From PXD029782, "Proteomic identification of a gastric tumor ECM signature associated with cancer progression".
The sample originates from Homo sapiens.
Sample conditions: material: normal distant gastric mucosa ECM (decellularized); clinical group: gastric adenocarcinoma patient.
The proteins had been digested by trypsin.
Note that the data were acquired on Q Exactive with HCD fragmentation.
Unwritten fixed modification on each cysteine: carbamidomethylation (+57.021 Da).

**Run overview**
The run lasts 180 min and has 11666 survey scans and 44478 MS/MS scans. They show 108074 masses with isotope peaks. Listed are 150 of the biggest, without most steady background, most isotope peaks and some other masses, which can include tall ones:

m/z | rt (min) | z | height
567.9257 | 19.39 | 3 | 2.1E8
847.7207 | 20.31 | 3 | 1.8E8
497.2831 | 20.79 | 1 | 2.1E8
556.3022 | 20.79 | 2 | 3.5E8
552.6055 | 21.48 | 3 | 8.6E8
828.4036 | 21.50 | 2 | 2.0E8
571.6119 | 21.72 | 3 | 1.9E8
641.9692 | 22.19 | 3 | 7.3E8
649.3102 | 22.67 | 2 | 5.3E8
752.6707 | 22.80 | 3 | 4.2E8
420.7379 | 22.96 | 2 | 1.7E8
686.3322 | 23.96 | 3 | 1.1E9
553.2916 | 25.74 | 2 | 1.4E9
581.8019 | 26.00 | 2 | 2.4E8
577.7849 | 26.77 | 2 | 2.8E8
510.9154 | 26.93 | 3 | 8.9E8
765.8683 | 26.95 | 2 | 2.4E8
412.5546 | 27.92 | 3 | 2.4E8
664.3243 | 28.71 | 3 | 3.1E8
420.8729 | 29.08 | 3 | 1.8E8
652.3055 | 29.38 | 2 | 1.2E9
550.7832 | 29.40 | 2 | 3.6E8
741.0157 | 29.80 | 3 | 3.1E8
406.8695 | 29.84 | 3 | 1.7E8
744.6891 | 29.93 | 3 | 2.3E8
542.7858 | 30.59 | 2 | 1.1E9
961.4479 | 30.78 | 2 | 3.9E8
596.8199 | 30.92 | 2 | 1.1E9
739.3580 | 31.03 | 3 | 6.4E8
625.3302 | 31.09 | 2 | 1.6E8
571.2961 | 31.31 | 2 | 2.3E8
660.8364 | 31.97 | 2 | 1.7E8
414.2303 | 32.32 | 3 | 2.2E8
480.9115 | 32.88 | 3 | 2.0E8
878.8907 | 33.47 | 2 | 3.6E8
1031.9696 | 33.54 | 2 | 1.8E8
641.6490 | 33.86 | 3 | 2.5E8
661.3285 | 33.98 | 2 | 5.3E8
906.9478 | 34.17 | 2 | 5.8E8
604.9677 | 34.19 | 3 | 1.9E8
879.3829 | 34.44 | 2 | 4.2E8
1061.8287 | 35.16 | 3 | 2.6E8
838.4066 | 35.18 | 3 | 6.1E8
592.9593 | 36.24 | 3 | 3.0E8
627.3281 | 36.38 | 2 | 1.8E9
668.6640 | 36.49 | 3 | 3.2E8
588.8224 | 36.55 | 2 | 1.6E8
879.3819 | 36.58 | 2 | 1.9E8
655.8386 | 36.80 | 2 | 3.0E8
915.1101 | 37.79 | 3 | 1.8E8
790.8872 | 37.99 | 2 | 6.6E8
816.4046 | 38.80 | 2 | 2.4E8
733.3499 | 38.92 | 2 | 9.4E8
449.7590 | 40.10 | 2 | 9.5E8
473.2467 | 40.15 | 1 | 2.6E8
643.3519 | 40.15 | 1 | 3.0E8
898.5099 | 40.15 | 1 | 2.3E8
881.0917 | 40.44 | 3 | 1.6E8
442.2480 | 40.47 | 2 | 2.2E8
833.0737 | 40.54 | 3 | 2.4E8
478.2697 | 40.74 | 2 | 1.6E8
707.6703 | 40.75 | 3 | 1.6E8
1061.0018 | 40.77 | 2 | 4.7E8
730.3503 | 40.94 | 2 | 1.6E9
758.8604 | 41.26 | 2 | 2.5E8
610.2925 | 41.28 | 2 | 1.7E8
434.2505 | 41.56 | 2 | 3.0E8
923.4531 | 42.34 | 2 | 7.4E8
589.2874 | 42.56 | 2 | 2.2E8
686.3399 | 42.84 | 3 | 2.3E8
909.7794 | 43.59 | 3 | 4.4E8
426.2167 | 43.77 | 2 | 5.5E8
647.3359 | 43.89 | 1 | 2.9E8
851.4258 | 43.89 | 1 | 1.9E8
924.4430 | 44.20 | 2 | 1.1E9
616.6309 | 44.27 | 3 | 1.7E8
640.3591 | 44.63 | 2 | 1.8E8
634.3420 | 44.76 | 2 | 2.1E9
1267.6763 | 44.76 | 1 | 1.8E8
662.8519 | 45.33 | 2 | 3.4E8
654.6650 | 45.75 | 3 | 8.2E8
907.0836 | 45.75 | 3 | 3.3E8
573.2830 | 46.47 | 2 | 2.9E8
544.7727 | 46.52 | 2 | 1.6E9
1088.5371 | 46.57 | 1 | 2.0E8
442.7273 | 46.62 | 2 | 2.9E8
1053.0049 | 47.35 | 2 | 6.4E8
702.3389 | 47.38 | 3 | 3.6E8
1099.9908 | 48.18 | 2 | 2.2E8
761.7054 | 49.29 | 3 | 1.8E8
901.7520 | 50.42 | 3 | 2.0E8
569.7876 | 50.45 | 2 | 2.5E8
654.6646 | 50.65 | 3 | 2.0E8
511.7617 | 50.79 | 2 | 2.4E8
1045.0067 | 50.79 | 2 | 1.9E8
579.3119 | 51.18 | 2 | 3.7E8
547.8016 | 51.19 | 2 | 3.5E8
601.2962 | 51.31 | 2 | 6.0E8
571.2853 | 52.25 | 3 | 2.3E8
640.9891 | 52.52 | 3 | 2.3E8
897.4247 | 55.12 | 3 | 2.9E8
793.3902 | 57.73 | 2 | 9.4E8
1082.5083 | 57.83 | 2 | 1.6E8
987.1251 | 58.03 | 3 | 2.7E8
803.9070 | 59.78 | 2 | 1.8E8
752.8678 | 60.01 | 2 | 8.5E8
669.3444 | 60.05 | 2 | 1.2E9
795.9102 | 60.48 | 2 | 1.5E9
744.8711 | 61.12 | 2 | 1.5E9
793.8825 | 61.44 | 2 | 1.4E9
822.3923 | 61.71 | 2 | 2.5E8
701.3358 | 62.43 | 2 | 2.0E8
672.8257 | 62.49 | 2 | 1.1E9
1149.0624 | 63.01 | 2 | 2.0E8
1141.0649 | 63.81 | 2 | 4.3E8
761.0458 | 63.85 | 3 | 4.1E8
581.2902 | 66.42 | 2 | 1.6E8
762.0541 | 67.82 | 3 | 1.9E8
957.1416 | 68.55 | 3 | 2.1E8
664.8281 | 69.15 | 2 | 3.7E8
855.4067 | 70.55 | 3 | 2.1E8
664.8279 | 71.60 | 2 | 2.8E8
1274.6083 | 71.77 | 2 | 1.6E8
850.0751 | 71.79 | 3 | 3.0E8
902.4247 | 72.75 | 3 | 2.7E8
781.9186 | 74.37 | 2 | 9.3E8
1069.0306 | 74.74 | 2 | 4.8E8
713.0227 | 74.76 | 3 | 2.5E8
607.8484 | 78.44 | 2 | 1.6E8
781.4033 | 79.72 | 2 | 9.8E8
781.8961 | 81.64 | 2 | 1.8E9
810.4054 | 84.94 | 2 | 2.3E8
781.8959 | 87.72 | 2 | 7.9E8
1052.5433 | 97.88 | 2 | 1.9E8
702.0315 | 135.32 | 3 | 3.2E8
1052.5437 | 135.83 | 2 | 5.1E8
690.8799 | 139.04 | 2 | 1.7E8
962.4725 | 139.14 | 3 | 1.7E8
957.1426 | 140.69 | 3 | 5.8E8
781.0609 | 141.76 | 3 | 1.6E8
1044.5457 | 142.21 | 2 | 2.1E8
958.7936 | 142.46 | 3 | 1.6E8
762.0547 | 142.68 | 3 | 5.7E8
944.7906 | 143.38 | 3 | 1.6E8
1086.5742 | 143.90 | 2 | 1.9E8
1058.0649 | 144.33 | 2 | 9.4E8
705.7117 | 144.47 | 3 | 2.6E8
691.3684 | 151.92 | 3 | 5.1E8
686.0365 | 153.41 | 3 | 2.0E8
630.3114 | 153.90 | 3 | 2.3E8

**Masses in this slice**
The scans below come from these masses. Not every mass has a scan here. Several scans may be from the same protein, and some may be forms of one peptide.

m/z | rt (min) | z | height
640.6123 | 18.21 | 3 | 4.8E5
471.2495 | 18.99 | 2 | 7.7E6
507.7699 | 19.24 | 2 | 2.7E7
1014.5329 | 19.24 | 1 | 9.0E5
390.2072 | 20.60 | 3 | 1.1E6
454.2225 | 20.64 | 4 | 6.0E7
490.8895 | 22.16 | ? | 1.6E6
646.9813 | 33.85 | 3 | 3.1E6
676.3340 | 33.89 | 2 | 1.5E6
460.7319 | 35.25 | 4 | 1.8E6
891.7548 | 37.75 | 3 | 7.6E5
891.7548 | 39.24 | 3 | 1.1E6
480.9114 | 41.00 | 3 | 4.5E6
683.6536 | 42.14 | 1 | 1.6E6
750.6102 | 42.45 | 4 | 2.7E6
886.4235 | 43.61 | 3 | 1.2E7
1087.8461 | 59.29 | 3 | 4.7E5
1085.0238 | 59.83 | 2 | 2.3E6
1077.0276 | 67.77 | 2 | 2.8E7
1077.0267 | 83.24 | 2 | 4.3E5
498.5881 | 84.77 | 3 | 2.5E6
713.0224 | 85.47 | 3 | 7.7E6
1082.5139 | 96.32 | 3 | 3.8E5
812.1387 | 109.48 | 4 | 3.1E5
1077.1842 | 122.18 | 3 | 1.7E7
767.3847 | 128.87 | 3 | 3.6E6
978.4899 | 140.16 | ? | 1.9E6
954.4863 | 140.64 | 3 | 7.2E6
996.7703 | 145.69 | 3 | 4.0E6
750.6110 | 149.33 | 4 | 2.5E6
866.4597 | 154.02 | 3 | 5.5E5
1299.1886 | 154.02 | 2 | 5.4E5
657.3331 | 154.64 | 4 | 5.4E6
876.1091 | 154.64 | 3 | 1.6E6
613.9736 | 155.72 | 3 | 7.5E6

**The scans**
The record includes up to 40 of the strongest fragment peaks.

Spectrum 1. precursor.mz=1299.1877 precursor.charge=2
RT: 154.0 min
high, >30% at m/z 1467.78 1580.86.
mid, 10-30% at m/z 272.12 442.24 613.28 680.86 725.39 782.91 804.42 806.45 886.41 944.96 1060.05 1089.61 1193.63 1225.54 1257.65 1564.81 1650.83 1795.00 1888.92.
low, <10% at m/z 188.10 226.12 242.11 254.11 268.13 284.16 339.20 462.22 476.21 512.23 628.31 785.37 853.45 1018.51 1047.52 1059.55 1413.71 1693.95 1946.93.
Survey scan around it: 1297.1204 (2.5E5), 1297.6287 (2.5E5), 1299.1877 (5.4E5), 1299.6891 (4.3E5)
Top candidate: EAN[+0.9840]LTSSVTILPLPLQN[+0.9840]ATVEAGTR (moderate, 80%) or EAN[+0.9840]LTSSVTILPLPLQ[+0.9840]NATVEAGTR (very weak, 5%)
Too few site-determining ions to place the modification firmly.
Ions assigned (first sequence):
int PLQ: 339.20
b5-H2O: 512.23
y14-H2O(2+): 725.39
b8-H2O: 785.37
y8: 804.42
b9-H2O: 886.41
y12: 1257.65
y14: 1467.78
y15: 1580.86
y16: 1693.95
y17: 1795.00

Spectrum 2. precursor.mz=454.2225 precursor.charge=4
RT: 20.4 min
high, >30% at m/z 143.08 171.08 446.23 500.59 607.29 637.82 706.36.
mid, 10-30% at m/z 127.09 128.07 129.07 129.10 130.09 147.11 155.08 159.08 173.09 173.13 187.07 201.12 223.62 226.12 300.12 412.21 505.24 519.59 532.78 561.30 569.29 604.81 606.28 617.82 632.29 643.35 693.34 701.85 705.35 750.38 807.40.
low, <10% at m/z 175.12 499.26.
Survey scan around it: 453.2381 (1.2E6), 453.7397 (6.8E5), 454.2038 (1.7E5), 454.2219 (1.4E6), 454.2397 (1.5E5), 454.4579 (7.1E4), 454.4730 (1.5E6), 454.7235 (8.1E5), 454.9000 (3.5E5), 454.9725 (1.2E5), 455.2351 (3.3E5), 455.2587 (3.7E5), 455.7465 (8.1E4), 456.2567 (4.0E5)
Top candidate: no confident match

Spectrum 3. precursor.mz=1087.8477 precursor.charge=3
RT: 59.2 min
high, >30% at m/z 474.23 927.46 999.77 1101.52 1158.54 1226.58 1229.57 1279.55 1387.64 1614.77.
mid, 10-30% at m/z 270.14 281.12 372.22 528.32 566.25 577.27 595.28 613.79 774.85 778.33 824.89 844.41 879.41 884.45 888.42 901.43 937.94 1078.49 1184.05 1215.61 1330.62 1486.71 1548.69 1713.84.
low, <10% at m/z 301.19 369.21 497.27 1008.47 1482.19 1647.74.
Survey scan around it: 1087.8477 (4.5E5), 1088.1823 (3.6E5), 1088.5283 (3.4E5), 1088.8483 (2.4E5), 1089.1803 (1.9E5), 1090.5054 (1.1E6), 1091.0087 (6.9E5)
Top candidate: GPSGPP[+15.9949]GP[+15.9949]DGNKGEP[+15.9949]GVVGAVGTAGP[+15.9949]SGP[+15.9949]SGLP[+15.9949]GER (very weak, 35%) or anything else (moderate, 65%)
Ions assigned:
int P[+15.9949]GV: 270.14
b4-H2O: 281.12
int P[+15.9949]GVV: 369.21
y4: 474.23
int P[+15.9949]GVVGA: 497.27
b7: 566.25
b17(2+): 774.85
y8: 844.41
b20-H2O(2+): 879.41
b20(2+): 888.42
y9: 901.43
b21(2+): 937.94
b23-NH3(2+): 1008.47
y11: 1101.52
y12: 1158.54
y13: 1229.57
b14: 1279.55
y14: 1330.62
y15: 1387.64
y32(2+): 1482.19
y16: 1486.71
b17: 1548.69
y18: 1614.77
y19: 1713.84

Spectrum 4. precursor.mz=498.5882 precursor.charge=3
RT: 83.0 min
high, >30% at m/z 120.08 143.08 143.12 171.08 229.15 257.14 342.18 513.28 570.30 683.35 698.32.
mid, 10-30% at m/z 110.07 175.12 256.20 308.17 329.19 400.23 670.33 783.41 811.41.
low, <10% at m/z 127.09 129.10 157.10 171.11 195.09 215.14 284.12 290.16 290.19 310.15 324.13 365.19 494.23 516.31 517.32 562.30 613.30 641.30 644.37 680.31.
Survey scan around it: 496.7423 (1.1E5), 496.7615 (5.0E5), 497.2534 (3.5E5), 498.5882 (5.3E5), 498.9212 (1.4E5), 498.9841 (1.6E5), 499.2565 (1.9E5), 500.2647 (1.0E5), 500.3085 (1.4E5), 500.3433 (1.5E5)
Top candidate: GLHGEFGLP[+15.9949]GP[+15.9949]AGPR (strong, 90%)
Ions assigned:
H immonium: 110.07
F immonium: 120.08
int P[+15.9949]G-CO: 143.08
a2: 143.12
int P[+15.9949]G: 171.08
b2: 171.11
y1: 175.12
int HG: 195.09
y5(2+): 257.14
int P[+15.9949]GP[+15.9949]: 284.12
b3-H2O: 290.16
b3: 308.17
int HGE: 324.13
y3: 329.19
y7(2+): 342.18
b4: 365.19
y4: 400.23
b5: 494.23
y5: 513.28
y6: 570.30
a6: 613.30
b6: 641.30
a7: 670.33
b7-H2O: 680.31
y7: 683.35
b7: 698.32
a8: 783.41
b8: 811.41

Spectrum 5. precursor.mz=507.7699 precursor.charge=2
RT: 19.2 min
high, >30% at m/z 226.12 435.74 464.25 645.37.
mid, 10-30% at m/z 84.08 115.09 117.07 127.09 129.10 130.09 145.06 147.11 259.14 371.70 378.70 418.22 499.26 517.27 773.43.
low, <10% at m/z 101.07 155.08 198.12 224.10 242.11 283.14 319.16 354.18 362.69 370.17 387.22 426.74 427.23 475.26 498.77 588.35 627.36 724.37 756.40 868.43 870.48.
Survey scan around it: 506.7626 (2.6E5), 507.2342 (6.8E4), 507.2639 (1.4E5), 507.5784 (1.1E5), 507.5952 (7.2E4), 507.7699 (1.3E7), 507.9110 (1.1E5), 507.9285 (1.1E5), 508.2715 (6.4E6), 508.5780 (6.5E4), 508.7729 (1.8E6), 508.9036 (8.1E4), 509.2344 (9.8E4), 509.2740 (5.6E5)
Top candidate: SGPQGIRGDK (very strong, 99%)
Ions assigned:
K-NH3 immonium: 84.08
Q immonium: 101.07
a2: 117.07
int GP-CO: 127.09
y1-H2O: 129.10
y1-NH3: 130.09
b2: 145.06
y1: 147.11
int GP: 155.08
int PQ-CO: 198.12
b3-H2O: 224.10
int PQ: 226.12
b3: 242.11
int GPQ: 283.14
y3: 319.16
b4: 370.17
y7-NH3(2+): 378.70
y7(2+): 387.22
y8-H2O(2+): 426.74
y8-NH3(2+): 427.23
y8(2+): 435.74
y9(2+): 464.25
y4: 475.26
parent-H2O(2+): 498.77
parent-NH3(2+): 499.26
y5: 588.35
y6-H2O: 627.36
y6: 645.37
y7-NH3: 756.40
y7: 773.43
b9: 868.43
y8: 870.48

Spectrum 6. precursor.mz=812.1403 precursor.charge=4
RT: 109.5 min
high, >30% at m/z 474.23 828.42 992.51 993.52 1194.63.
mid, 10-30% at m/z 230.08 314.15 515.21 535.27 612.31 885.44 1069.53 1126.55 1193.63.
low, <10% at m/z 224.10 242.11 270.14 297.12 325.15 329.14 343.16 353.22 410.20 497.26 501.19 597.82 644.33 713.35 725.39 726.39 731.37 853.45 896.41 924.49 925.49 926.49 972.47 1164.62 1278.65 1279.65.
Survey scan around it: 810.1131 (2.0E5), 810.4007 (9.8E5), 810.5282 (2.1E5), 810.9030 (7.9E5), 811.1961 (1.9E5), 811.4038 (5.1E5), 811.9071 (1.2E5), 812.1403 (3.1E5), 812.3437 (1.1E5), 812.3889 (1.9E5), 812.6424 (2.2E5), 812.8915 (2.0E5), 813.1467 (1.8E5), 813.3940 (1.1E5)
Top candidate: GPSGP[+15.9949]P[+15.9949]GP[+15.9949]DGNKGEP[+15.9949]GVVGAVGTAGPSGPSGLP[+15.9949]GER (very weak, 20%) or GP[+15.9949]SGP[+15.9949]P[+15.9949]GPDGNKGEP[+15.9949]GVVGAVGTAGPSGPSGLP[+15.9949]GER (very weak, 10%) or GP[+15.9949]SGPP[+15.9949]GP[+15.9949]DGNKGEP[+15.9949]GVVGAVGTAGPSGPSGLP[+15.9949]GER (very weak, 10%) or anything else (weak, 60%)
Too few site-determining ions to place the modification firmly.
Ions assigned (first sequence):
b3-H2O: 224.10
b3: 242.11
int P[+15.9949]GV: 270.14
int SGPS: 329.14
y4: 474.23
y11(2+): 535.27
y6: 644.33
y7: 731.37
y8: 828.42
y9: 885.44
b20(2+): 896.41
y10: 972.47
y11: 1069.53
y12: 1126.55

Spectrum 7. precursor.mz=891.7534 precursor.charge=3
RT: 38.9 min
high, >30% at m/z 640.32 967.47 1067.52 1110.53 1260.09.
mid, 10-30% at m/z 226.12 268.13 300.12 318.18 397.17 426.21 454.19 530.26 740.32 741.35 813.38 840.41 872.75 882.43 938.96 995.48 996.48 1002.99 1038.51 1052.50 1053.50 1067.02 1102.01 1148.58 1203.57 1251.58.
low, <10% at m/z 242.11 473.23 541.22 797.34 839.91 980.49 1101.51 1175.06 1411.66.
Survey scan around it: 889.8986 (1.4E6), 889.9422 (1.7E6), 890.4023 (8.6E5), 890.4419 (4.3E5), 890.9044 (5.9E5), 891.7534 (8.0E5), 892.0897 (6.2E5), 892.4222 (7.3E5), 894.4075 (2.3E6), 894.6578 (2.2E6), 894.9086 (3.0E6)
Top candidate: GPP[+15.9949]GESGAAGPTGPIGSRGPSGP[+15.9949]P[+15.9949]GPDGNK (very weak, 35%) or anything else (moderate, 65%)
Ions assigned:
int AGP: 226.12
int GPS: 242.11
b3: 268.13
int P[+15.9949]GE: 300.12
y3: 318.18
int PP[+15.9949]GE: 397.17
b5: 454.19
y5: 530.26
b6: 541.22
b9: 740.32
b10: 797.34
y8: 813.38
y18(2+): 839.91
y18(2+) 13C: 840.41
y29(3+): 872.75
y20(2+): 938.96
y21(2+): 967.47
y22(2+): 1002.99
y23(2+): 1038.51
y24(2+): 1067.02
y24(2+) 13C: 1067.52
y25-NH3(2+): 1102.01
y25(2+): 1110.53
y26(2+): 1175.06
y27(2+): 1203.57
y28-NH3(2+): 1251.58
y28(2+): 1260.09
y15: 1411.66

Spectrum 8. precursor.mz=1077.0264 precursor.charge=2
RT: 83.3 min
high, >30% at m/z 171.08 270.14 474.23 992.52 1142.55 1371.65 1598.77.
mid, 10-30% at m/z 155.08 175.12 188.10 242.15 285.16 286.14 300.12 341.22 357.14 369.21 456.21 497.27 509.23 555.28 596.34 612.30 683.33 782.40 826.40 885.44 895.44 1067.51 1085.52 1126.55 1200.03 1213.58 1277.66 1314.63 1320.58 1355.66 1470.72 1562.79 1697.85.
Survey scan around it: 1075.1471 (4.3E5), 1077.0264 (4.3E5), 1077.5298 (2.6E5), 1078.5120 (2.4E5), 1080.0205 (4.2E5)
Top candidate: GEP[+15.9949]GVVGAVGTAGP[+15.9949]SGPSGLP[+15.9949]GER (moderate, 65%) or GEP[+15.9949]GVVGAVGTAGPSGP[+15.9949]SGLP[+15.9949]GER (very weak, 5%) or anything else (very weak, 30%)
Too few site-determining ions to place the modification firmly.
Ions assigned (first sequence):
int GP: 155.08
int P[+15.9949]G: 171.08
y1: 175.12
int P[+15.9949]GV: 270.14
int GAVG: 285.16
b3: 300.12
b4: 357.14
int P[+15.9949]GVV: 369.21
b5: 456.21
y4: 474.23
int P[+15.9949]GVVGA: 497.27
b8: 683.33
b9: 782.40
y9: 885.44
y11-H2O: 1067.51
y11: 1085.52
y12: 1142.55
y13: 1213.58
y14: 1314.63
y15: 1371.65
y16: 1470.72
y18: 1598.77
y19: 1697.85

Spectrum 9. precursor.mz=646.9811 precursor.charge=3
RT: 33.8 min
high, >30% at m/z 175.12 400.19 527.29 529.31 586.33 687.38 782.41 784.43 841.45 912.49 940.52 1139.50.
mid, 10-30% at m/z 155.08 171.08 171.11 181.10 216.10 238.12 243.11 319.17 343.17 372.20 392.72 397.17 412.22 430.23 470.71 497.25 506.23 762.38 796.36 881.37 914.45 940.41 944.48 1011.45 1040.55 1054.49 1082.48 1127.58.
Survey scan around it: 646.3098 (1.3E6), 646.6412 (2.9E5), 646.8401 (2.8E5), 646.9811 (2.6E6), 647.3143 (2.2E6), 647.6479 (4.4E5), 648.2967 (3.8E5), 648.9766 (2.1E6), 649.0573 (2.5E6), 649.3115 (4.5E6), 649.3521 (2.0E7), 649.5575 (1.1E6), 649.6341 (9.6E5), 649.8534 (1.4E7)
Top candidate: GERGPP[+15.9949]GESGAAGP[+15.9949]TGPIGSR (moderate, 65%) or GERGP[+15.9949]P[+15.9949]GESGAAGPTGPIGSR (very weak, 5%) or anything else (very weak, 30%)
Too few site-determining ions to place the modification firmly.
Ions assigned (first sequence):
int GP: 155.08
int P[+15.9949]G: 171.08
int IG: 171.11
y1: 175.12
int SGA: 216.10
y3: 319.17
b3: 343.17
a4: 372.20
int PP[+15.9949]GE: 397.17
b4: 400.19
b10(2+): 470.71
b11(2+): 506.23
y5: 529.31
y6: 586.33
y7: 687.38
y8-H2O: 782.41
b8: 796.36
b10: 940.41
b11: 1011.45
a12: 1054.49
b12: 1082.48
b13: 1139.50

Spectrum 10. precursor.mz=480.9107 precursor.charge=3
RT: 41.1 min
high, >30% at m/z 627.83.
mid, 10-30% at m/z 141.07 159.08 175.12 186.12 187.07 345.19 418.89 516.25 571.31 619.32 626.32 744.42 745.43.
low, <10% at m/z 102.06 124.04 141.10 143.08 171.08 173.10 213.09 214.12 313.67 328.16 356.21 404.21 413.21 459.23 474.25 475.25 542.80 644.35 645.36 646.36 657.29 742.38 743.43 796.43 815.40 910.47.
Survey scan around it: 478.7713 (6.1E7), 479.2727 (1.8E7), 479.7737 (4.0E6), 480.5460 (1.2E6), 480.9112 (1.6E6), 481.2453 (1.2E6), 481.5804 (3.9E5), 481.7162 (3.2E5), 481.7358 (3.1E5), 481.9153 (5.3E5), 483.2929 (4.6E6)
Top candidate: GEP[+15.9949]GLRGEIGNP[+15.9949]GR (moderate, 75%) or anything else (very weak, 25%)
Ions assigned:
E immonium: 102.06
int P[+15.9949]G-CO: 143.08
a2: 159.08
int P[+15.9949]G: 171.08
y3(2+): 173.10
y1: 175.12
b2: 187.07
b6(2+): 313.67
y3-NH3: 328.16
y3: 345.19
y12(3+): 418.89
y4: 459.23
y5: 516.25
y10(2+): 542.80
y11(2+): 571.31
y12-NH3(2+): 619.32
b6: 626.32
y12(2+): 627.83
y8: 815.40

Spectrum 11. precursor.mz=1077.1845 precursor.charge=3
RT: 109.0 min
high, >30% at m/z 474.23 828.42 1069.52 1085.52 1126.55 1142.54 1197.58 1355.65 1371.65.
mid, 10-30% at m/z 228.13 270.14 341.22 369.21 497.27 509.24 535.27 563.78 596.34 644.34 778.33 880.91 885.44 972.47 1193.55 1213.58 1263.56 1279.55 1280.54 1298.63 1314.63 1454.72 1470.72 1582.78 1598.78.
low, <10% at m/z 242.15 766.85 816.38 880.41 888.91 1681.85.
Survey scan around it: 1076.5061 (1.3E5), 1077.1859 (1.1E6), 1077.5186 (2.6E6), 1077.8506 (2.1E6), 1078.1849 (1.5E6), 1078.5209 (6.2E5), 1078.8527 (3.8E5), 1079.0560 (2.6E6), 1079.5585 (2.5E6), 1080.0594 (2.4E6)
Top candidate: GPSGPP[+15.9949]GPDGNKGEP[+15.9949]GVVGAVGTAGP[+15.9949]SGPSGLP[+15.9949]GER (very weak, 25%) or anything else (moderate, 75%)
Ions assigned:
int VGA: 228.13
int P[+15.9949]GV: 270.14
int P[+15.9949]GVV: 369.21
y4: 474.23
int P[+15.9949]GVVGA: 497.27
b6: 509.24
y6: 644.34
b17(2+): 766.85
b9: 778.33
b18(2+): 816.38
y8: 828.42
b20(2+): 880.41
b20(2+) 13C: 880.91
y9: 885.44
y10: 972.47
y11: 1085.52
y12: 1142.54
y13: 1213.58
b14: 1263.56
y14: 1314.63
y15: 1371.65
y16: 1470.72
y18: 1598.78

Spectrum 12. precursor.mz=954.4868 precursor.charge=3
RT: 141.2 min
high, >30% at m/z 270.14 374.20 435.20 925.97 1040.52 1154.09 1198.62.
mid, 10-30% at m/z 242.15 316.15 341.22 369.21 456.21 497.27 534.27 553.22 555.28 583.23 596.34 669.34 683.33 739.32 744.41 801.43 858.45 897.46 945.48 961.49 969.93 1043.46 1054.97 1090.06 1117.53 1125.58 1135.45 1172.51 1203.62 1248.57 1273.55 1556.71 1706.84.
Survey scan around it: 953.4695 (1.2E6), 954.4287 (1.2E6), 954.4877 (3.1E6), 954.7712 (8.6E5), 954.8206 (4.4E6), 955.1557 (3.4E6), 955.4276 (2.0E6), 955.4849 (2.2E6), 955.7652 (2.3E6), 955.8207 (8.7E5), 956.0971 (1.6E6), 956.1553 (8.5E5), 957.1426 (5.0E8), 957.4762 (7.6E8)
Top candidate: GEP[+15.9949]GVVGAVGTAGPSGPSGLP[+15.9949]GERGAAGIP[+15.9949]GGK (very weak, 35%) or anything else (moderate, 65%)
Ions assigned:
int AGI: 242.15
int P[+15.9949]GV: 270.14
int P[+15.9949]GVV: 369.21
y4: 374.20
b5: 456.21
int P[+15.9949]GVVGA: 497.27
b6: 555.28
b8: 683.33
y20(2+): 897.46
y21(2+): 925.97
y22(2+): 961.49
y24(2+): 1040.52
y25(2+): 1090.06
y26(2+): 1125.58
y27(2+): 1154.09
y13: 1198.62
y28(2+): 1203.62

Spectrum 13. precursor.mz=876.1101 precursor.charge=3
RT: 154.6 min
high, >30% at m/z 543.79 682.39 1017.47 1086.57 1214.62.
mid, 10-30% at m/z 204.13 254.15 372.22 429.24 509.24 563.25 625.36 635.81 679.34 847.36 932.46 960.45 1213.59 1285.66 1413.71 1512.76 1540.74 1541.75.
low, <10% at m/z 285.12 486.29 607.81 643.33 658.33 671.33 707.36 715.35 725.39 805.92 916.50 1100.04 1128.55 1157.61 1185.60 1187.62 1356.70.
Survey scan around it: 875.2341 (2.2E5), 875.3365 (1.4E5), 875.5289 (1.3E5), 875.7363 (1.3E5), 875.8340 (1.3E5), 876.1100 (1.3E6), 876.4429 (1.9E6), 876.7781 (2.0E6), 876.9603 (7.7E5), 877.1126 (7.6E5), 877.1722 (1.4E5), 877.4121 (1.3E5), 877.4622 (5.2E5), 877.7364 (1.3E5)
Top candidate: GERGYP[+15.9949]GNIGPVGAAGAP[+15.9949]GPHGPVGPAGK (moderate, 70%) or anything else (very weak, 30%)
Ions assigned:
y2: 204.13
int GPV: 254.15
int P[+15.9949]GN: 285.12
y4: 372.22
y5: 429.24
b10(2+): 509.24
y12(2+): 543.79
b5: 563.25
y14(2+): 607.81
y7: 625.36
b13(2+): 635.81
y15(2+): 643.33
b14(2+): 671.33
y8: 682.39
y17(2+): 707.36
b8: 847.36
y10: 916.50
a9: 932.46
b9: 960.45
b10: 1017.47
y12: 1086.57
y13: 1157.61
a12: 1185.60
b12: 1213.59
y14: 1214.62
y15: 1285.66
y16: 1356.70
y17: 1413.71
a17: 1512.76
b17: 1540.74
b17 13C: 1541.75

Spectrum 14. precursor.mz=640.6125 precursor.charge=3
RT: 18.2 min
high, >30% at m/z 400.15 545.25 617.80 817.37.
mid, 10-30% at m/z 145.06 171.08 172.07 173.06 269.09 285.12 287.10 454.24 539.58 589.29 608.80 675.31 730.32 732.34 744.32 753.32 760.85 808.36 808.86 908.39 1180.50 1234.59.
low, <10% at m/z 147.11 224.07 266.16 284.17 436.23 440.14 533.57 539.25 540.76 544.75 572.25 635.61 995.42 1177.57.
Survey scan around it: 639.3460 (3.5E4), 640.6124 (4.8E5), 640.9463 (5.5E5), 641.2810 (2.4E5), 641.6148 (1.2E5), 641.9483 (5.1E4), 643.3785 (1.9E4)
Top candidate: DGNP[+15.9949]GNDGPP[+15.9949]GRDGQP[+15.9949]GHK (moderate, 75%) or anything else (very weak, 25%)
Ions assigned:
a2: 145.06
y1: 147.11
int P[+15.9949]G: 171.08
int GN: 172.07
b2: 173.06
y2-H2O: 266.16
b3-H2O: 269.09
y2: 284.17
int GNP[+15.9949]: 285.12
b3: 287.10
b4: 400.15
y4-H2O: 436.23
b5-NH3: 440.14
y4: 454.24
y10(2+): 540.76
y16(3+): 545.25
y11(2+): 589.29
y12-H2O(2+): 608.80
y12(2+): 617.80
y13(2+): 675.31
y14(2+): 732.34
y15(2+): 760.85
y16-H2O(2+): 808.36
y16-NH3(2+): 808.86
y16(2+): 817.37
y11: 1177.57
y12: 1234.59

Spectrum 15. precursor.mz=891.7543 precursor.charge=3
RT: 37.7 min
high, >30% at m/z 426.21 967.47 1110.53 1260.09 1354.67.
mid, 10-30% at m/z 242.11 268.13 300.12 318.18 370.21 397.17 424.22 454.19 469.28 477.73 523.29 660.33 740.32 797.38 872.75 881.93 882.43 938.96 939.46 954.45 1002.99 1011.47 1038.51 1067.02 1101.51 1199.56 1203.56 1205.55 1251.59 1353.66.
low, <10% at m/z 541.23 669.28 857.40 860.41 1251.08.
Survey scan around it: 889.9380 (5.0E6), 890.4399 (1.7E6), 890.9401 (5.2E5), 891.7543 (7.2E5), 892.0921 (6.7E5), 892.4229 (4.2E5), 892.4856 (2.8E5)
Top candidate: GPP[+15.9949]GESGAAGP[+15.9949]TGPIGSRGPSGPP[+15.9949]GPDGNK (very weak, 20%) or GPP[+15.9949]GESGAAGPTGP[+15.9949]IGSRGPSGPP[+15.9949]GPDGNK (very weak, 10%) or GPP[+15.9949]GESGAAGPTGPIGSRGP[+15.9949]SGPP[+15.9949]GPDGNK (very weak, 5%) or anything else (moderate, 65%)
Too few site-determining ions to place the modification firmly.
Ions assigned (first sequence):
int AGP[+15.9949]: 242.11
b3: 268.13
int P[+15.9949]GE: 300.12
y3: 318.18
int PP[+15.9949]GE: 397.17
b5: 454.19
b6: 541.23
b8: 669.28
b9: 740.32
y8: 797.38
y29(3+): 872.75
y19(2+): 882.43
y21(2+): 967.47
y22(2+): 1002.99
y23(2+): 1038.51
y24(2+): 1067.02
y25(2+): 1110.53
y27(2+): 1203.56
y28-H2O(2+): 1251.08
y28-H2O(2+) 13C: 1251.59
y28(2+): 1260.09

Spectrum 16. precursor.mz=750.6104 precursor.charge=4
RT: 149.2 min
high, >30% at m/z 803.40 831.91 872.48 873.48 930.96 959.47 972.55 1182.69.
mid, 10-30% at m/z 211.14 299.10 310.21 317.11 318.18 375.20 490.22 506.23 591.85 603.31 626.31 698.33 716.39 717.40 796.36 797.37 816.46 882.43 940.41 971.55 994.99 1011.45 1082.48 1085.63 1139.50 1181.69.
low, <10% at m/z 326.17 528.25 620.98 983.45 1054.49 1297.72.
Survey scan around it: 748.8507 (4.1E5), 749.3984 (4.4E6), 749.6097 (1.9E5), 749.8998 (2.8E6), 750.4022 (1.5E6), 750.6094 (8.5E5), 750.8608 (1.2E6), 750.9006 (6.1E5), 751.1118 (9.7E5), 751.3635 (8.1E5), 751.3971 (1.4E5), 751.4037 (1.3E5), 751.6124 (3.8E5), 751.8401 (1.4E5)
Top candidate: GERGPP[+15.9949]GESGAAGPTGPIGSRGPSGPP[+15.9949]GPDGNK (very weak, 30%) or anything else (moderate, 70%)
Ions assigned:
y3: 318.18
b11(2+): 506.23
y20(3+): 620.98
y13(2+): 626.31
y15(2+): 698.33
b8: 796.36
y8: 797.37
y17(2+): 803.40
y18(2+): 831.91
y19(2+): 882.43
y20(2+): 930.96
b10: 940.41
y21(2+): 959.47
a11: 983.45
y22(2+): 994.99
b11: 1011.45
a12: 1054.49
b12: 1082.48
b13: 1139.50

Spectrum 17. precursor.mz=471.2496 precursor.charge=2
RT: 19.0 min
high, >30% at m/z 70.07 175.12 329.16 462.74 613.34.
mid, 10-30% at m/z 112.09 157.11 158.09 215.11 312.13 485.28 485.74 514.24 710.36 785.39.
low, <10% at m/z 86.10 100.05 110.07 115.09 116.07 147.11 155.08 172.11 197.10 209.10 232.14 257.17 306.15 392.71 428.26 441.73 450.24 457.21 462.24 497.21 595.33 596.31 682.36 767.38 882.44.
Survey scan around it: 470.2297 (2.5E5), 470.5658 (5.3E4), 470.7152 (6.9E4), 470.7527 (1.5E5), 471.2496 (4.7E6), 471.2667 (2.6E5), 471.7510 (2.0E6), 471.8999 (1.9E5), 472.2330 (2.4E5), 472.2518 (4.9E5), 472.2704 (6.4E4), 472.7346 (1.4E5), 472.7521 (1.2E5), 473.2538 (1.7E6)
Top candidate: RGDQGPVGR (very strong, 99%)
Ions assigned:
P immonium: 70.07
R-NH3 immonium: 112.09
int GP: 155.08
y1-H2O: 157.11
y1-NH3: 158.09
y1: 175.12
b2-NH3: 197.10
y2-NH3: 215.11
y2: 232.14
b6(2+): 306.15
b3-NH3: 312.13
b3: 329.16
y4: 428.26
b4: 457.21
parent-H2O(2+): 462.24
parent-NH3(2+): 462.74
y5: 485.28
b5-NH3: 497.21
b5: 514.24
y6-NH3: 596.31
y6: 613.34
a7: 682.36
b7: 710.36
b8: 767.38
y8: 785.39

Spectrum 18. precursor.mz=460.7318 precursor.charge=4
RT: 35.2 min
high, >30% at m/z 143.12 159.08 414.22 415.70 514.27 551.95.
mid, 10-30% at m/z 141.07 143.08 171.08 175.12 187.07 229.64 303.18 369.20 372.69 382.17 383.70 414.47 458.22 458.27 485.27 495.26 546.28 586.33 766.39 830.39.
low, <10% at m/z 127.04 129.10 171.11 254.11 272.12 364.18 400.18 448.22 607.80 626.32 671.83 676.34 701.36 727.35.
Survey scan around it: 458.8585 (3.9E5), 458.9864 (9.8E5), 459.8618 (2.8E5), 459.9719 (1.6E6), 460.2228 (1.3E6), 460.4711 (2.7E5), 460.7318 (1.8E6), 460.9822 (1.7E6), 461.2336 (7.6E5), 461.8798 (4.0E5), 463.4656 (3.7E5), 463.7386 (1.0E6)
Top candidate: GEP[+15.9949]GLRGEIGNP[+15.9949]GRDGAR (very weak, 35%) or anything else (moderate, 65%)
Ions assigned:
int P[+15.9949]G-CO: 143.08
int GL-CO: 143.12
a2: 159.08
int P[+15.9949]G: 171.08
int GL: 171.11
y1: 175.12
b2: 187.07
a3: 272.12
y3: 303.18
y7-NH3(2+): 364.18
y7(2+): 372.69
y16(4+): 414.22
y16(4+) 13C: 414.47
y9(2+): 458.22
y14(3+): 495.26
y15(3+): 514.27
y16(3+): 551.95
y12(2+): 607.80
b6: 626.32
y7-NH3: 727.35

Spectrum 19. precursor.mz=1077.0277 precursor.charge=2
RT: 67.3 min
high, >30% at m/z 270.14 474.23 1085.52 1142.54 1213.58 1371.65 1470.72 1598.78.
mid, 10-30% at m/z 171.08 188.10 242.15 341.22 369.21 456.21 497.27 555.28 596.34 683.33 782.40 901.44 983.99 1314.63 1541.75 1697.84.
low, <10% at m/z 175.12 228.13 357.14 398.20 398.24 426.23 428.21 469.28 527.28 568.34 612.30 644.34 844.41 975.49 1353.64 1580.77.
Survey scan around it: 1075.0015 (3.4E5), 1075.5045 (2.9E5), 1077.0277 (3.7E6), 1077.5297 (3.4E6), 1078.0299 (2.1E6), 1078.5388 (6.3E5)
Top candidate: GEP[+15.9949]GVVGAVGTAGPSGP[+15.9949]SGLP[+15.9949]GER (moderate, 75%) or anything else (very weak, 25%)
Ions assigned:
int P[+15.9949]G: 171.08
y1: 175.12
int VGA: 228.13
int P[+15.9949]GV: 270.14
b4: 357.14
int P[+15.9949]GVV: 369.21
int P[+15.9949]GVVG: 426.23
a5: 428.21
b5: 456.21
y4: 474.23
int P[+15.9949]GVVGA: 497.27
a6: 527.28
b6: 555.28
b7: 612.30
y6: 644.34
b8: 683.33
b9: 782.40
y8: 844.41
y9: 901.44
y22-NH3(2+): 975.49
y22(2+): 983.99
y11: 1085.52
y12: 1142.54
y13: 1213.58
y14: 1314.63
y15-H2O: 1353.64
y15: 1371.65
y16: 1470.72
y17: 1541.75
y18-H2O: 1580.77
y18: 1598.78
y19: 1697.84

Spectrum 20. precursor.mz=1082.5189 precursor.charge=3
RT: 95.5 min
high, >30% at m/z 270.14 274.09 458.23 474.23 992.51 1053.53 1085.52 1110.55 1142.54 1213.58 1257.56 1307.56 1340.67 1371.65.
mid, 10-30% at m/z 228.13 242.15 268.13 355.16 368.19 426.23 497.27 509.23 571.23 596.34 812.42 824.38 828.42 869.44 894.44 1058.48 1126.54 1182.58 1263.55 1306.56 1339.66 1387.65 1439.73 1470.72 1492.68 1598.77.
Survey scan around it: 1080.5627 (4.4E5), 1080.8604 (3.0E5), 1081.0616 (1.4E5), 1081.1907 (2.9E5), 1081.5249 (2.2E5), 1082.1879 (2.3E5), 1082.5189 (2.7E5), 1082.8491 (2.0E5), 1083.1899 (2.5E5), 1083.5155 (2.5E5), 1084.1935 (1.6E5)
Top candidate: GPSGPP[+15.9949]GP[+15.9949]DGNKGEP[+15.9949]GVVGAVGTAGP[+15.9949]SGPSGLP[+15.9949]GER (very weak, 10%) or GPSGP[+15.9949]P[+15.9949]GPDGNKGEP[+15.9949]GVVGAVGTAGP[+15.9949]SGPSGLP[+15.9949]GER (very weak, 10%) or GP[+15.9949]SGPP[+15.9949]GPDGNKGEP[+15.9949]GVVGAVGTAGP[+15.9949]SGPSGLP[+15.9949]GER (very weak, 10%) or anything else (moderate, 70%)
Too few site-determining ions to place the modification firmly.
Ions assigned (first sequence):
int VGA: 228.13
int GPP[+15.9949]: 268.13
int P[+15.9949]GV: 270.14
int SGPP[+15.9949]: 355.16
int P[+15.9949]GVVG: 426.23
y4: 474.23
int P[+15.9949]GVVGA: 497.27
b6: 509.23
b18(2+): 824.38
y8: 828.42
y11: 1085.52
y12: 1142.54
y13: 1213.58
y15: 1371.65
y16: 1470.72
y18: 1598.77

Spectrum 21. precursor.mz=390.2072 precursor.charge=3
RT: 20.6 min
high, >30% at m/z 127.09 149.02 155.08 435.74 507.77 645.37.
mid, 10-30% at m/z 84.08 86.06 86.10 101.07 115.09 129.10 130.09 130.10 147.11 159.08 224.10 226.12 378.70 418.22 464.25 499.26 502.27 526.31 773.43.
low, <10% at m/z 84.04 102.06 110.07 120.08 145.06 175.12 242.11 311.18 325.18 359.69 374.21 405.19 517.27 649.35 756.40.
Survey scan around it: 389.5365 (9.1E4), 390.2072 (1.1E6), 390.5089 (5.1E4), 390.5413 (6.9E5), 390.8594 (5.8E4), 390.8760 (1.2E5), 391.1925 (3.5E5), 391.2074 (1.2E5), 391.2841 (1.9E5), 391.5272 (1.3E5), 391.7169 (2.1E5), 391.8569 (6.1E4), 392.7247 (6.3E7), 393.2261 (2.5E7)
Compared with scan 5, the neutral mass is about 154.07 Da heavier. Shared peaks include scan 5's y1, y6, y7, y8(2+) and y9(2+).
Top candidate: GPSGPQGIRGDK (very strong, 99%)
Ions assigned:
Q-NH3 immonium: 84.04
K-NH3 immonium: 84.08
L/I immonium: 86.10
Q immonium: 101.07
a2: 127.09
y1-H2O: 129.10
y1-NH3: 130.09
int SG: 145.06
y1: 147.11
b2: 155.08
b3-H2O: 224.10
int PQ: 226.12
b3: 242.11
y7-NH3(2+): 378.70
y8(2+): 435.74
y9(2+): 464.25
y10(2+): 507.77
y6: 645.37
y7-NH3: 756.40
y7: 773.43

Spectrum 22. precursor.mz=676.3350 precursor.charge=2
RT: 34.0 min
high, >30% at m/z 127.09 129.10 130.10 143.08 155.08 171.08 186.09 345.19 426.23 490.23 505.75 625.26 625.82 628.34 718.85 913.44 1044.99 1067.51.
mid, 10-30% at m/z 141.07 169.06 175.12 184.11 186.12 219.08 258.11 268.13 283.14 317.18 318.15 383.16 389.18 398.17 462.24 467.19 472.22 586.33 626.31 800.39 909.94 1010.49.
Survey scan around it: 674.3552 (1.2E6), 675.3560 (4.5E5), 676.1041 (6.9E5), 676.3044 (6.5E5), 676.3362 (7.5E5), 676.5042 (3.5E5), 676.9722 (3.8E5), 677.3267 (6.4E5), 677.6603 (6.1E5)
Top candidate: GQVGPP[+15.9949]GDP[+15.9949]GLP[+15.9949]GR (moderate, 75%) or anything else (very weak, 25%)
Ions assigned:
b2-NH3: 169.06
y1: 175.12
b2: 186.09
b3-NH3: 268.13
y3: 345.19
int PP[+15.9949]GD: 383.16
y10(2+): 505.75
y6: 628.34
y8: 800.39
y9: 913.44
y10: 1010.49
y11: 1067.51

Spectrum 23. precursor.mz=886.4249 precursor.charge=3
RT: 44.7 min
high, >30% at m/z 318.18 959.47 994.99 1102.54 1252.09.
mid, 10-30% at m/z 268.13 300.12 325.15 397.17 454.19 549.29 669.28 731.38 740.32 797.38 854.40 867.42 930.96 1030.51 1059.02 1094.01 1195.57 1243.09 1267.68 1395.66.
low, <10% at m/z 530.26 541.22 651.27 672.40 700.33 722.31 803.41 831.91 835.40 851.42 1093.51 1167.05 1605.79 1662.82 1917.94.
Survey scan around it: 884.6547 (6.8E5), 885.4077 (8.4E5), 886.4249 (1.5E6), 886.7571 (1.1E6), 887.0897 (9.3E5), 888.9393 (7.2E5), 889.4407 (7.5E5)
Top candidate: GPP[+15.9949]GESGAAGPTGPIGSRGPSGPP[+15.9949]GPDGNK (moderate, 75%) or anything else (very weak, 25%)
Ions assigned:
b3: 268.13
int P[+15.9949]GE: 300.12
y3: 318.18
b4: 325.15
int PP[+15.9949]GE: 397.17
b5: 454.19
y5: 530.26
b6: 541.22
b8-H2O: 651.27
b8: 669.28
y7: 700.33
b9-H2O: 722.31
b9: 740.32
y8: 797.38
y17(2+): 803.41
y18(2+): 831.91
y9: 854.40
y29(3+): 867.42
y21(2+): 959.47
y22(2+): 994.99
y23(2+): 1030.51
y24(2+): 1059.02
y25(2+): 1102.54
y26(2+): 1167.05
y27(2+): 1195.57
y28-H2O(2+): 1243.09
y28(2+): 1252.09
y15: 1395.66
y17: 1605.79
y18: 1662.82
y21: 1917.94

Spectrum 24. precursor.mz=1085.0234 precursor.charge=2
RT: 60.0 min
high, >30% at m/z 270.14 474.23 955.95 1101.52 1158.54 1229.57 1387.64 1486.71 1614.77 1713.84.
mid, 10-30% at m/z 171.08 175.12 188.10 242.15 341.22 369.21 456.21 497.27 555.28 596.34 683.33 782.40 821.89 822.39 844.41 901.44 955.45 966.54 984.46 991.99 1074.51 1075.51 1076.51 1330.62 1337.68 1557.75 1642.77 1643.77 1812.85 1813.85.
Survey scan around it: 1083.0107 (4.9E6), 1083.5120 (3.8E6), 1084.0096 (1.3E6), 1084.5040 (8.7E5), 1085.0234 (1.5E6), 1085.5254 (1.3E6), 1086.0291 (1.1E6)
Top candidate: GEP[+15.9949]GVVGAVGTAGP[+15.9949]SGP[+15.9949]SGLP[+15.9949]GER (moderate, 70%) or anything else (very weak, 30%)
Ions assigned:
int P[+15.9949]G: 171.08
y1: 175.12
int P[+15.9949]GV: 270.14
int P[+15.9949]GVV: 369.21
b5: 456.21
y4: 474.23
int P[+15.9949]GVVGA: 497.27
b6: 555.28
b8: 683.33
b9: 782.40
y8: 844.41
y9: 901.44
y22(2+): 991.99
parent-NH3(2+): 1076.51
y11: 1101.52
y12: 1158.54
y13: 1229.57
y14: 1330.62
y15: 1387.64
y16: 1486.71
y17: 1557.75
y18: 1614.77
y19: 1713.84

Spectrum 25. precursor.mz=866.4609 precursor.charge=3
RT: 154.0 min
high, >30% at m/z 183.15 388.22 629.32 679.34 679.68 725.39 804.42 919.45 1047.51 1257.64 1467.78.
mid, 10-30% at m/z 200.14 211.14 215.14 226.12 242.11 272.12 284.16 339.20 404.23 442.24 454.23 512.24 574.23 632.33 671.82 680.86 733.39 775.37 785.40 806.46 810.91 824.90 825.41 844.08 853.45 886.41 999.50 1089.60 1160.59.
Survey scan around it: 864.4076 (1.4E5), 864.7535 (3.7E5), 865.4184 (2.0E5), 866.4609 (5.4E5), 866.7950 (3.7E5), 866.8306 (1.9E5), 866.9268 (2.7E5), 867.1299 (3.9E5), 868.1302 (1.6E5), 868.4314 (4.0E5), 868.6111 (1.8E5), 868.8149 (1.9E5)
Top candidate: EAN[+0.9840]LTSSVTILPLPLQN[+0.9840]ATVEAGTR (strong, 85%) or anything else (very weak, 15%)
Ions assigned:
int LP-CO: 183.15
int LP: 211.14
int LT: 215.14
int PLQ: 339.20
y4: 404.23
int PLQN[+0.9840]: 454.23
b5-H2O: 512.24
y12(2+): 629.32
y6: 632.33
y14-H2O(2+): 725.39
y7: 733.39
y8: 804.42
b9-H2O: 886.41
y9: 919.45
b10-H2O: 999.50
y10: 1047.51
y11: 1160.59
y12: 1257.64
y14: 1467.78

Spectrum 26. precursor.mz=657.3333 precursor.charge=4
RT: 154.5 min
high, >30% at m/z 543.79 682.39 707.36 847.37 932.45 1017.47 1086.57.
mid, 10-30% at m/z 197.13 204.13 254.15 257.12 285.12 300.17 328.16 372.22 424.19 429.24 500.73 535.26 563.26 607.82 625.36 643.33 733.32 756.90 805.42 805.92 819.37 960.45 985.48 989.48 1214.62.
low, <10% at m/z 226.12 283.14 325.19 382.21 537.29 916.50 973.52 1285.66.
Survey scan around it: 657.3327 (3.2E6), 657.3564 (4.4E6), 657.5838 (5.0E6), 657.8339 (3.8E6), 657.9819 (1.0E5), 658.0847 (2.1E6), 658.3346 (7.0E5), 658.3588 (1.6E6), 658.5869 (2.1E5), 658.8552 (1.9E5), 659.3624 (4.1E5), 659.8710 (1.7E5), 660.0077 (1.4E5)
Top candidate: GERGYP[+15.9949]GNIGPVGAAGAP[+15.9949]GPHGPVGPAGK (moderate, 75%) or anything else (very weak, 25%)
Ions assigned:
int PV: 197.13
y2: 204.13
int GPA: 226.12
int GPV: 254.15
int GAAG: 257.12
int GPAG: 283.14
int P[+15.9949]GN: 285.12
int PVGA: 325.19
y4: 372.22
int NIGP: 382.21
b8(2+): 424.19
y5: 429.24
b10-NH3(2+): 500.73
a5: 535.26
y19(3+): 537.29
y12(2+): 543.79
b5: 563.26
y14(2+): 607.82
y7: 625.36
y15(2+): 643.33
y8: 682.39
y17(2+): 707.36
b7: 733.32
y18(2+): 756.90
y19(2+): 805.42
y19(2+) 13C: 805.92
a8: 819.37
b8: 847.37
y10: 916.50
a9: 932.45
b9: 960.45
y11: 973.52
a10: 989.48
b10: 1017.47
y12: 1086.57
y14: 1214.62
y15: 1285.66

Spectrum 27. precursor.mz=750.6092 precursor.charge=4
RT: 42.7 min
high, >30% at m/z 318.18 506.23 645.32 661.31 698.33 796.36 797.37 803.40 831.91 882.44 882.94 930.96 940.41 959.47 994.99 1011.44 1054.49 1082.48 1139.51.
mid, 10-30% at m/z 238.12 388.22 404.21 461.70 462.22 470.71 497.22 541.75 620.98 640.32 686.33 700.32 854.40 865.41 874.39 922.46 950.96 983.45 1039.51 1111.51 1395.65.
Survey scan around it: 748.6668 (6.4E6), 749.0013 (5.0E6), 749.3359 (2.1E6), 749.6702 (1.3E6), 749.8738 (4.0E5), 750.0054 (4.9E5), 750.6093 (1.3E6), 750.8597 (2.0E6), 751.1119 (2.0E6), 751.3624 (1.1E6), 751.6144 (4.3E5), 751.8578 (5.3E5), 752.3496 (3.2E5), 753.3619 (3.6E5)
Top candidate: GERGPP[+15.9949]GESGAAGPTGPIGSRGPSGPP[+15.9949]GPDGNK (very weak, 35%) or anything else (moderate, 65%)
Ions assigned:
y3: 318.18
b10-H2O(2+): 461.70
b10(2+): 470.71
b11-H2O(2+): 497.22
b11(2+): 506.23
b12(2+): 541.75
y20(3+): 620.98
y14-NH3(2+): 661.31
y15(2+): 698.33
y7: 700.32
b8: 796.36
y8: 797.37
y17(2+): 803.40
y18(2+): 831.91
y9: 854.40
y19(2+): 882.44
y19(2+) 13C: 882.94
y20(2+): 930.96
b10: 940.41
y21-NH3(2+): 950.96
y21(2+): 959.47
a11: 983.45
y22(2+): 994.99
b11: 1011.44
a12: 1054.49
b12: 1082.48
a13: 1111.51
b13: 1139.51
y15: 1395.65

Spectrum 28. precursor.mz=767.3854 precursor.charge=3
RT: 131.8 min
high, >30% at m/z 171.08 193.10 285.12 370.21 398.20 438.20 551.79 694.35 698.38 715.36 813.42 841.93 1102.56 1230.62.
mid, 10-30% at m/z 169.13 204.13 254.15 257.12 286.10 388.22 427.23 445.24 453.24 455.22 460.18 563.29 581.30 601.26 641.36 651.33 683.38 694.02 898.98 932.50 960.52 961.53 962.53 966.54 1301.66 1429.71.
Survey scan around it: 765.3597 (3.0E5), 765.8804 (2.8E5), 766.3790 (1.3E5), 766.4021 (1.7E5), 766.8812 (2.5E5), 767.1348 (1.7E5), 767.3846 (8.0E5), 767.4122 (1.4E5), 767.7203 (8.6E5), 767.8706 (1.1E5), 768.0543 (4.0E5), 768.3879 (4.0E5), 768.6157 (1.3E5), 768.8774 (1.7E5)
Top candidate: GYP[+15.9949]GNIGPVGAAGAP[+15.9949]GPHGPVGP[+15.9949]AGK (very weak, 35%) or anything else (moderate, 65%)
Ions assigned:
int P[+15.9949]G: 171.08
a2: 193.10
y2: 204.13
int GPV: 254.15
int GAAG: 257.12
int P[+15.9949]GN: 285.12
y4-H2O: 370.21
y4: 388.22
int P[+15.9949]GNI: 398.20
y5: 445.24
int PVGAAG: 453.24
int P[+15.9949]GNIG: 455.22
y12(2+): 551.79
b6-NH3: 601.26
y7: 641.36
y15(2+): 651.33
y24(3+): 694.02
y24(3+) 13C: 694.35
y8: 698.38
y17(2+): 715.36
y19(2+): 813.42
y20(2+): 841.93
y10: 932.50
y12: 1102.56
y14: 1230.62
y15: 1301.66
y17: 1429.71

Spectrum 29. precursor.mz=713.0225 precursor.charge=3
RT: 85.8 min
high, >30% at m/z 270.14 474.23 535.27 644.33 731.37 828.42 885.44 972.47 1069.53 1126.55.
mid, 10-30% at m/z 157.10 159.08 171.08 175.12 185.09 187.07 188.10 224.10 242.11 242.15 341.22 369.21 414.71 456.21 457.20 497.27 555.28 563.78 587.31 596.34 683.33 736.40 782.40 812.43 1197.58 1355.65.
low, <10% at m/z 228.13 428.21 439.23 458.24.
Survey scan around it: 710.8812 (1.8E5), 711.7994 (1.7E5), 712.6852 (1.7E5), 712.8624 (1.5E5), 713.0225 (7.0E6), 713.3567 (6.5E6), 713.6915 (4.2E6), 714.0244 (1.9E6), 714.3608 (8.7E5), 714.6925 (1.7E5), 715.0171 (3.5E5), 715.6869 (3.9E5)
Top candidate: GEP[+15.9949]GVVGAVGTAGPSGPSGLP[+15.9949]GER (moderate, 70%) or anything else (very weak, 30%)
Ions assigned:
int GV: 157.10
a2: 159.08
int P[+15.9949]G: 171.08
y1: 175.12
int PS: 185.09
b2: 187.07
int GPS-H2O: 224.10
int VGA: 228.13
int GPS: 242.11
int P[+15.9949]GV: 270.14
int P[+15.9949]GVV: 369.21
y8(2+): 414.71
a5: 428.21
b5: 456.21
y4-NH3: 457.20
y4: 474.23
int P[+15.9949]GVVGA: 497.27
y11(2+): 535.27
b6: 555.28
y12(2+): 563.78
y5: 587.31
y6: 644.33
b8: 683.33
y7: 731.37
b9: 782.40
y8: 828.42
y9: 885.44
y10: 972.47
y11: 1069.53
y12: 1126.55
y13: 1197.58
y15: 1355.65

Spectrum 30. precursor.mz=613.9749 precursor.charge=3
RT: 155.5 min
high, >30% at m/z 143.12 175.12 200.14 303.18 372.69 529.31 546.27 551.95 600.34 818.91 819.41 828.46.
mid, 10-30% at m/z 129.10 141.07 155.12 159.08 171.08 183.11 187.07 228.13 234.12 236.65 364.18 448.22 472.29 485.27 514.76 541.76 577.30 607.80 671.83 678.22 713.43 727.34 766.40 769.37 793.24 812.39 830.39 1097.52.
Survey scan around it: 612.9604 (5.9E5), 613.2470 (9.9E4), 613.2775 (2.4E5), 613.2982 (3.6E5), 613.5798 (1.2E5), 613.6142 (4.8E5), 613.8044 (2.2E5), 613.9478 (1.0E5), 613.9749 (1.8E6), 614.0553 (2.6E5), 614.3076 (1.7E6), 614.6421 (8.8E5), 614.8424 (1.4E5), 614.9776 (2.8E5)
Top candidate: GEP[+15.9949]GLRGEIGNP[+15.9949]GRDGAR (very weak, 35%) or anything else (moderate, 65%)
Ions assigned:
a2: 159.08
y1: 175.12
b2: 187.07
y3: 303.18
y7-NH3(2+): 364.18
y7(2+): 372.69
y10(2+): 514.76
y16(3+): 551.95
y12(2+): 607.80
y7-NH3: 727.34
b15(2+): 769.37
b8: 812.39
y16-NH3(2+): 818.91
y16-NH3(2+) 13C: 819.41

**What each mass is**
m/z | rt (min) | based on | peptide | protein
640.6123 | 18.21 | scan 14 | DGNP[+15.9949]GNDGPP[+15.9949]GRDGQP[+15.9949]GHK (uncertain) | COL1A2, if the peptide is right
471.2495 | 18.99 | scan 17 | RGDQGPVGR | COL1A2
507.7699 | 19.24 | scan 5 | SGPQGIRGDK | COL1A2
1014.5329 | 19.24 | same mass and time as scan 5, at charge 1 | SGPQGIRGDK | COL1A2
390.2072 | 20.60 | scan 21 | GPSGPQGIRGDK | COL1A2
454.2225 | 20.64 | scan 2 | unknown | -
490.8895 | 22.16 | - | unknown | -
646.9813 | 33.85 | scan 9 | GERGPP[+15.9949]GESGAAGP[+15.9949]TGPIGSR (uncertain) | COL1A2, if the peptide is right
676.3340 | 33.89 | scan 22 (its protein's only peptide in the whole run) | GQVGPP[+15.9949]GDP[+15.9949]GLP[+15.9949]GR (uncertain) | COL7A1, if the peptide is right (rests on one peptide)
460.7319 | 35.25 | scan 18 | GEP[+15.9949]GLRGEIGNP[+15.9949]GRDGAR (only a guess) | COL1A2, if the peptide is right
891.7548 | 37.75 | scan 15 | GPP[+15.9949]GESGAAGP[+15.9949]TGPIGSRGPSGPP[+15.9949]GPDGNK (only a guess) | COL1A2, if the peptide is right
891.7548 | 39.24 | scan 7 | GPP[+15.9949]GESGAAGPTGPIGSRGPSGP[+15.9949]P[+15.9949]GPDGNK (only a guess) | COL1A2, if the peptide is right
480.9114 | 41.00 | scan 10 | GEP[+15.9949]GLRGEIGNP[+15.9949]GR (uncertain) | COL1A2, if the peptide is right
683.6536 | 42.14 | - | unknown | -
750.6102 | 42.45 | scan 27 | GERGPP[+15.9949]GESGAAGPTGPIGSRGPSGPP[+15.9949]GPDGNK (only a guess) | COL1A2, if the peptide is right
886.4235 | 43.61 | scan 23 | GPP[+15.9949]GESGAAGPTGPIGSRGPSGPP[+15.9949]GPDGNK (uncertain) | COL1A2, if the peptide is right
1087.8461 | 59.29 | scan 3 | GPSGPP[+15.9949]GP[+15.9949]DGNKGEP[+15.9949]GVVGAVGTAGP[+15.9949]SGP[+15.9949]SGLP[+15.9949]GER (only a guess) | COL1A2, if the peptide is right
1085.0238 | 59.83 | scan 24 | GEP[+15.9949]GVVGAVGTAGP[+15.9949]SGP[+15.9949]SGLP[+15.9949]GER (uncertain) | COL1A2, if the peptide is right
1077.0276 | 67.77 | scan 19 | GEP[+15.9949]GVVGAVGTAGPSGP[+15.9949]SGLP[+15.9949]GER (uncertain) | COL1A2, if the peptide is right
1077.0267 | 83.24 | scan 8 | GEP[+15.9949]GVVGAVGTAGP[+15.9949]SGPSGLP[+15.9949]GER (uncertain) | COL1A2, if the peptide is right
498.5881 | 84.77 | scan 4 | GLHGEFGLP[+15.9949]GP[+15.9949]AGPR | COL1A2
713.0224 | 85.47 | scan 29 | GEP[+15.9949]GVVGAVGTAGPSGPSGLP[+15.9949]GER (uncertain) | COL1A2, if the peptide is right
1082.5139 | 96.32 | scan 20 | GPSGPP[+15.9949]GP[+15.9949]DGNKGEP[+15.9949]GVVGAVGTAGP[+15.9949]SGPSGLP[+15.9949]GER (only a guess) | COL1A2, if the peptide is right
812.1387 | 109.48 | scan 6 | GPSGP[+15.9949]P[+15.9949]GP[+15.9949]DGNKGEP[+15.9949]GVVGAVGTAGPSGPSGLP[+15.9949]GER (only a guess) | COL1A2, if the peptide is right
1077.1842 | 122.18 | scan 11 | GPSGPP[+15.9949]GPDGNKGEP[+15.9949]GVVGAVGTAGP[+15.9949]SGPSGLP[+15.9949]GER (only a guess) | COL1A2, if the peptide is right
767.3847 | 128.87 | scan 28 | GYP[+15.9949]GNIGPVGAAGAP[+15.9949]GPHGPVGP[+15.9949]AGK (only a guess) | COL1A2, if the peptide is right
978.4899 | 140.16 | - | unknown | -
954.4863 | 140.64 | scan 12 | GEP[+15.9949]GVVGAVGTAGPSGPSGLP[+15.9949]GERGAAGIP[+15.9949]GGK (only a guess) | COL1A2, if the peptide is right
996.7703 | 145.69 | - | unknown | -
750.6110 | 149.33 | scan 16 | GERGPP[+15.9949]GESGAAGPTGPIGSRGPSGPP[+15.9949]GPDGNK (only a guess) | COL1A2, if the peptide is right
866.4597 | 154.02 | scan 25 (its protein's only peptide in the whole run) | EAN[+0.9840]LTSSVTILPLPLQN[+0.9840]ATVEAGTR | AZU1 (rests on one peptide)
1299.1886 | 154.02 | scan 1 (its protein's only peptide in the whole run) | EAN[+0.9840]LTSSVTILPLPLQN[+0.9840]ATVEAGTR (site uncertain) | AZU1 (rests on one peptide)
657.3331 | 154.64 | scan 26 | GERGYP[+15.9949]GNIGPVGAAGAP[+15.9949]GPHGPVGPAGK (uncertain) | COL1A2, if the peptide is right
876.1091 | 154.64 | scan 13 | GERGYP[+15.9949]GNIGPVGAAGAP[+15.9949]GPHGPVGPAGK (uncertain) | COL1A2, if the peptide is right
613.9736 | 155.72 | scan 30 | GEP[+15.9949]GLRGEIGNP[+15.9949]GRDGAR (only a guess) | COL1A2, if the peptide is right

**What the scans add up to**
- Scans 4, 5, 17 and 21: 4 peptides of Collagen alpha-2(I) chain (COL1A2, P08123). These scans cover residues 574-588, 822-830 and 997-1008 of its 1366 residues. Scans 3, 6, 7, 8, 9, 10, 11, 12, 13, 14, 15, 16, 18, 19, 20, 23, 24, 26, 27, 28, 29 and 30 may belong here too.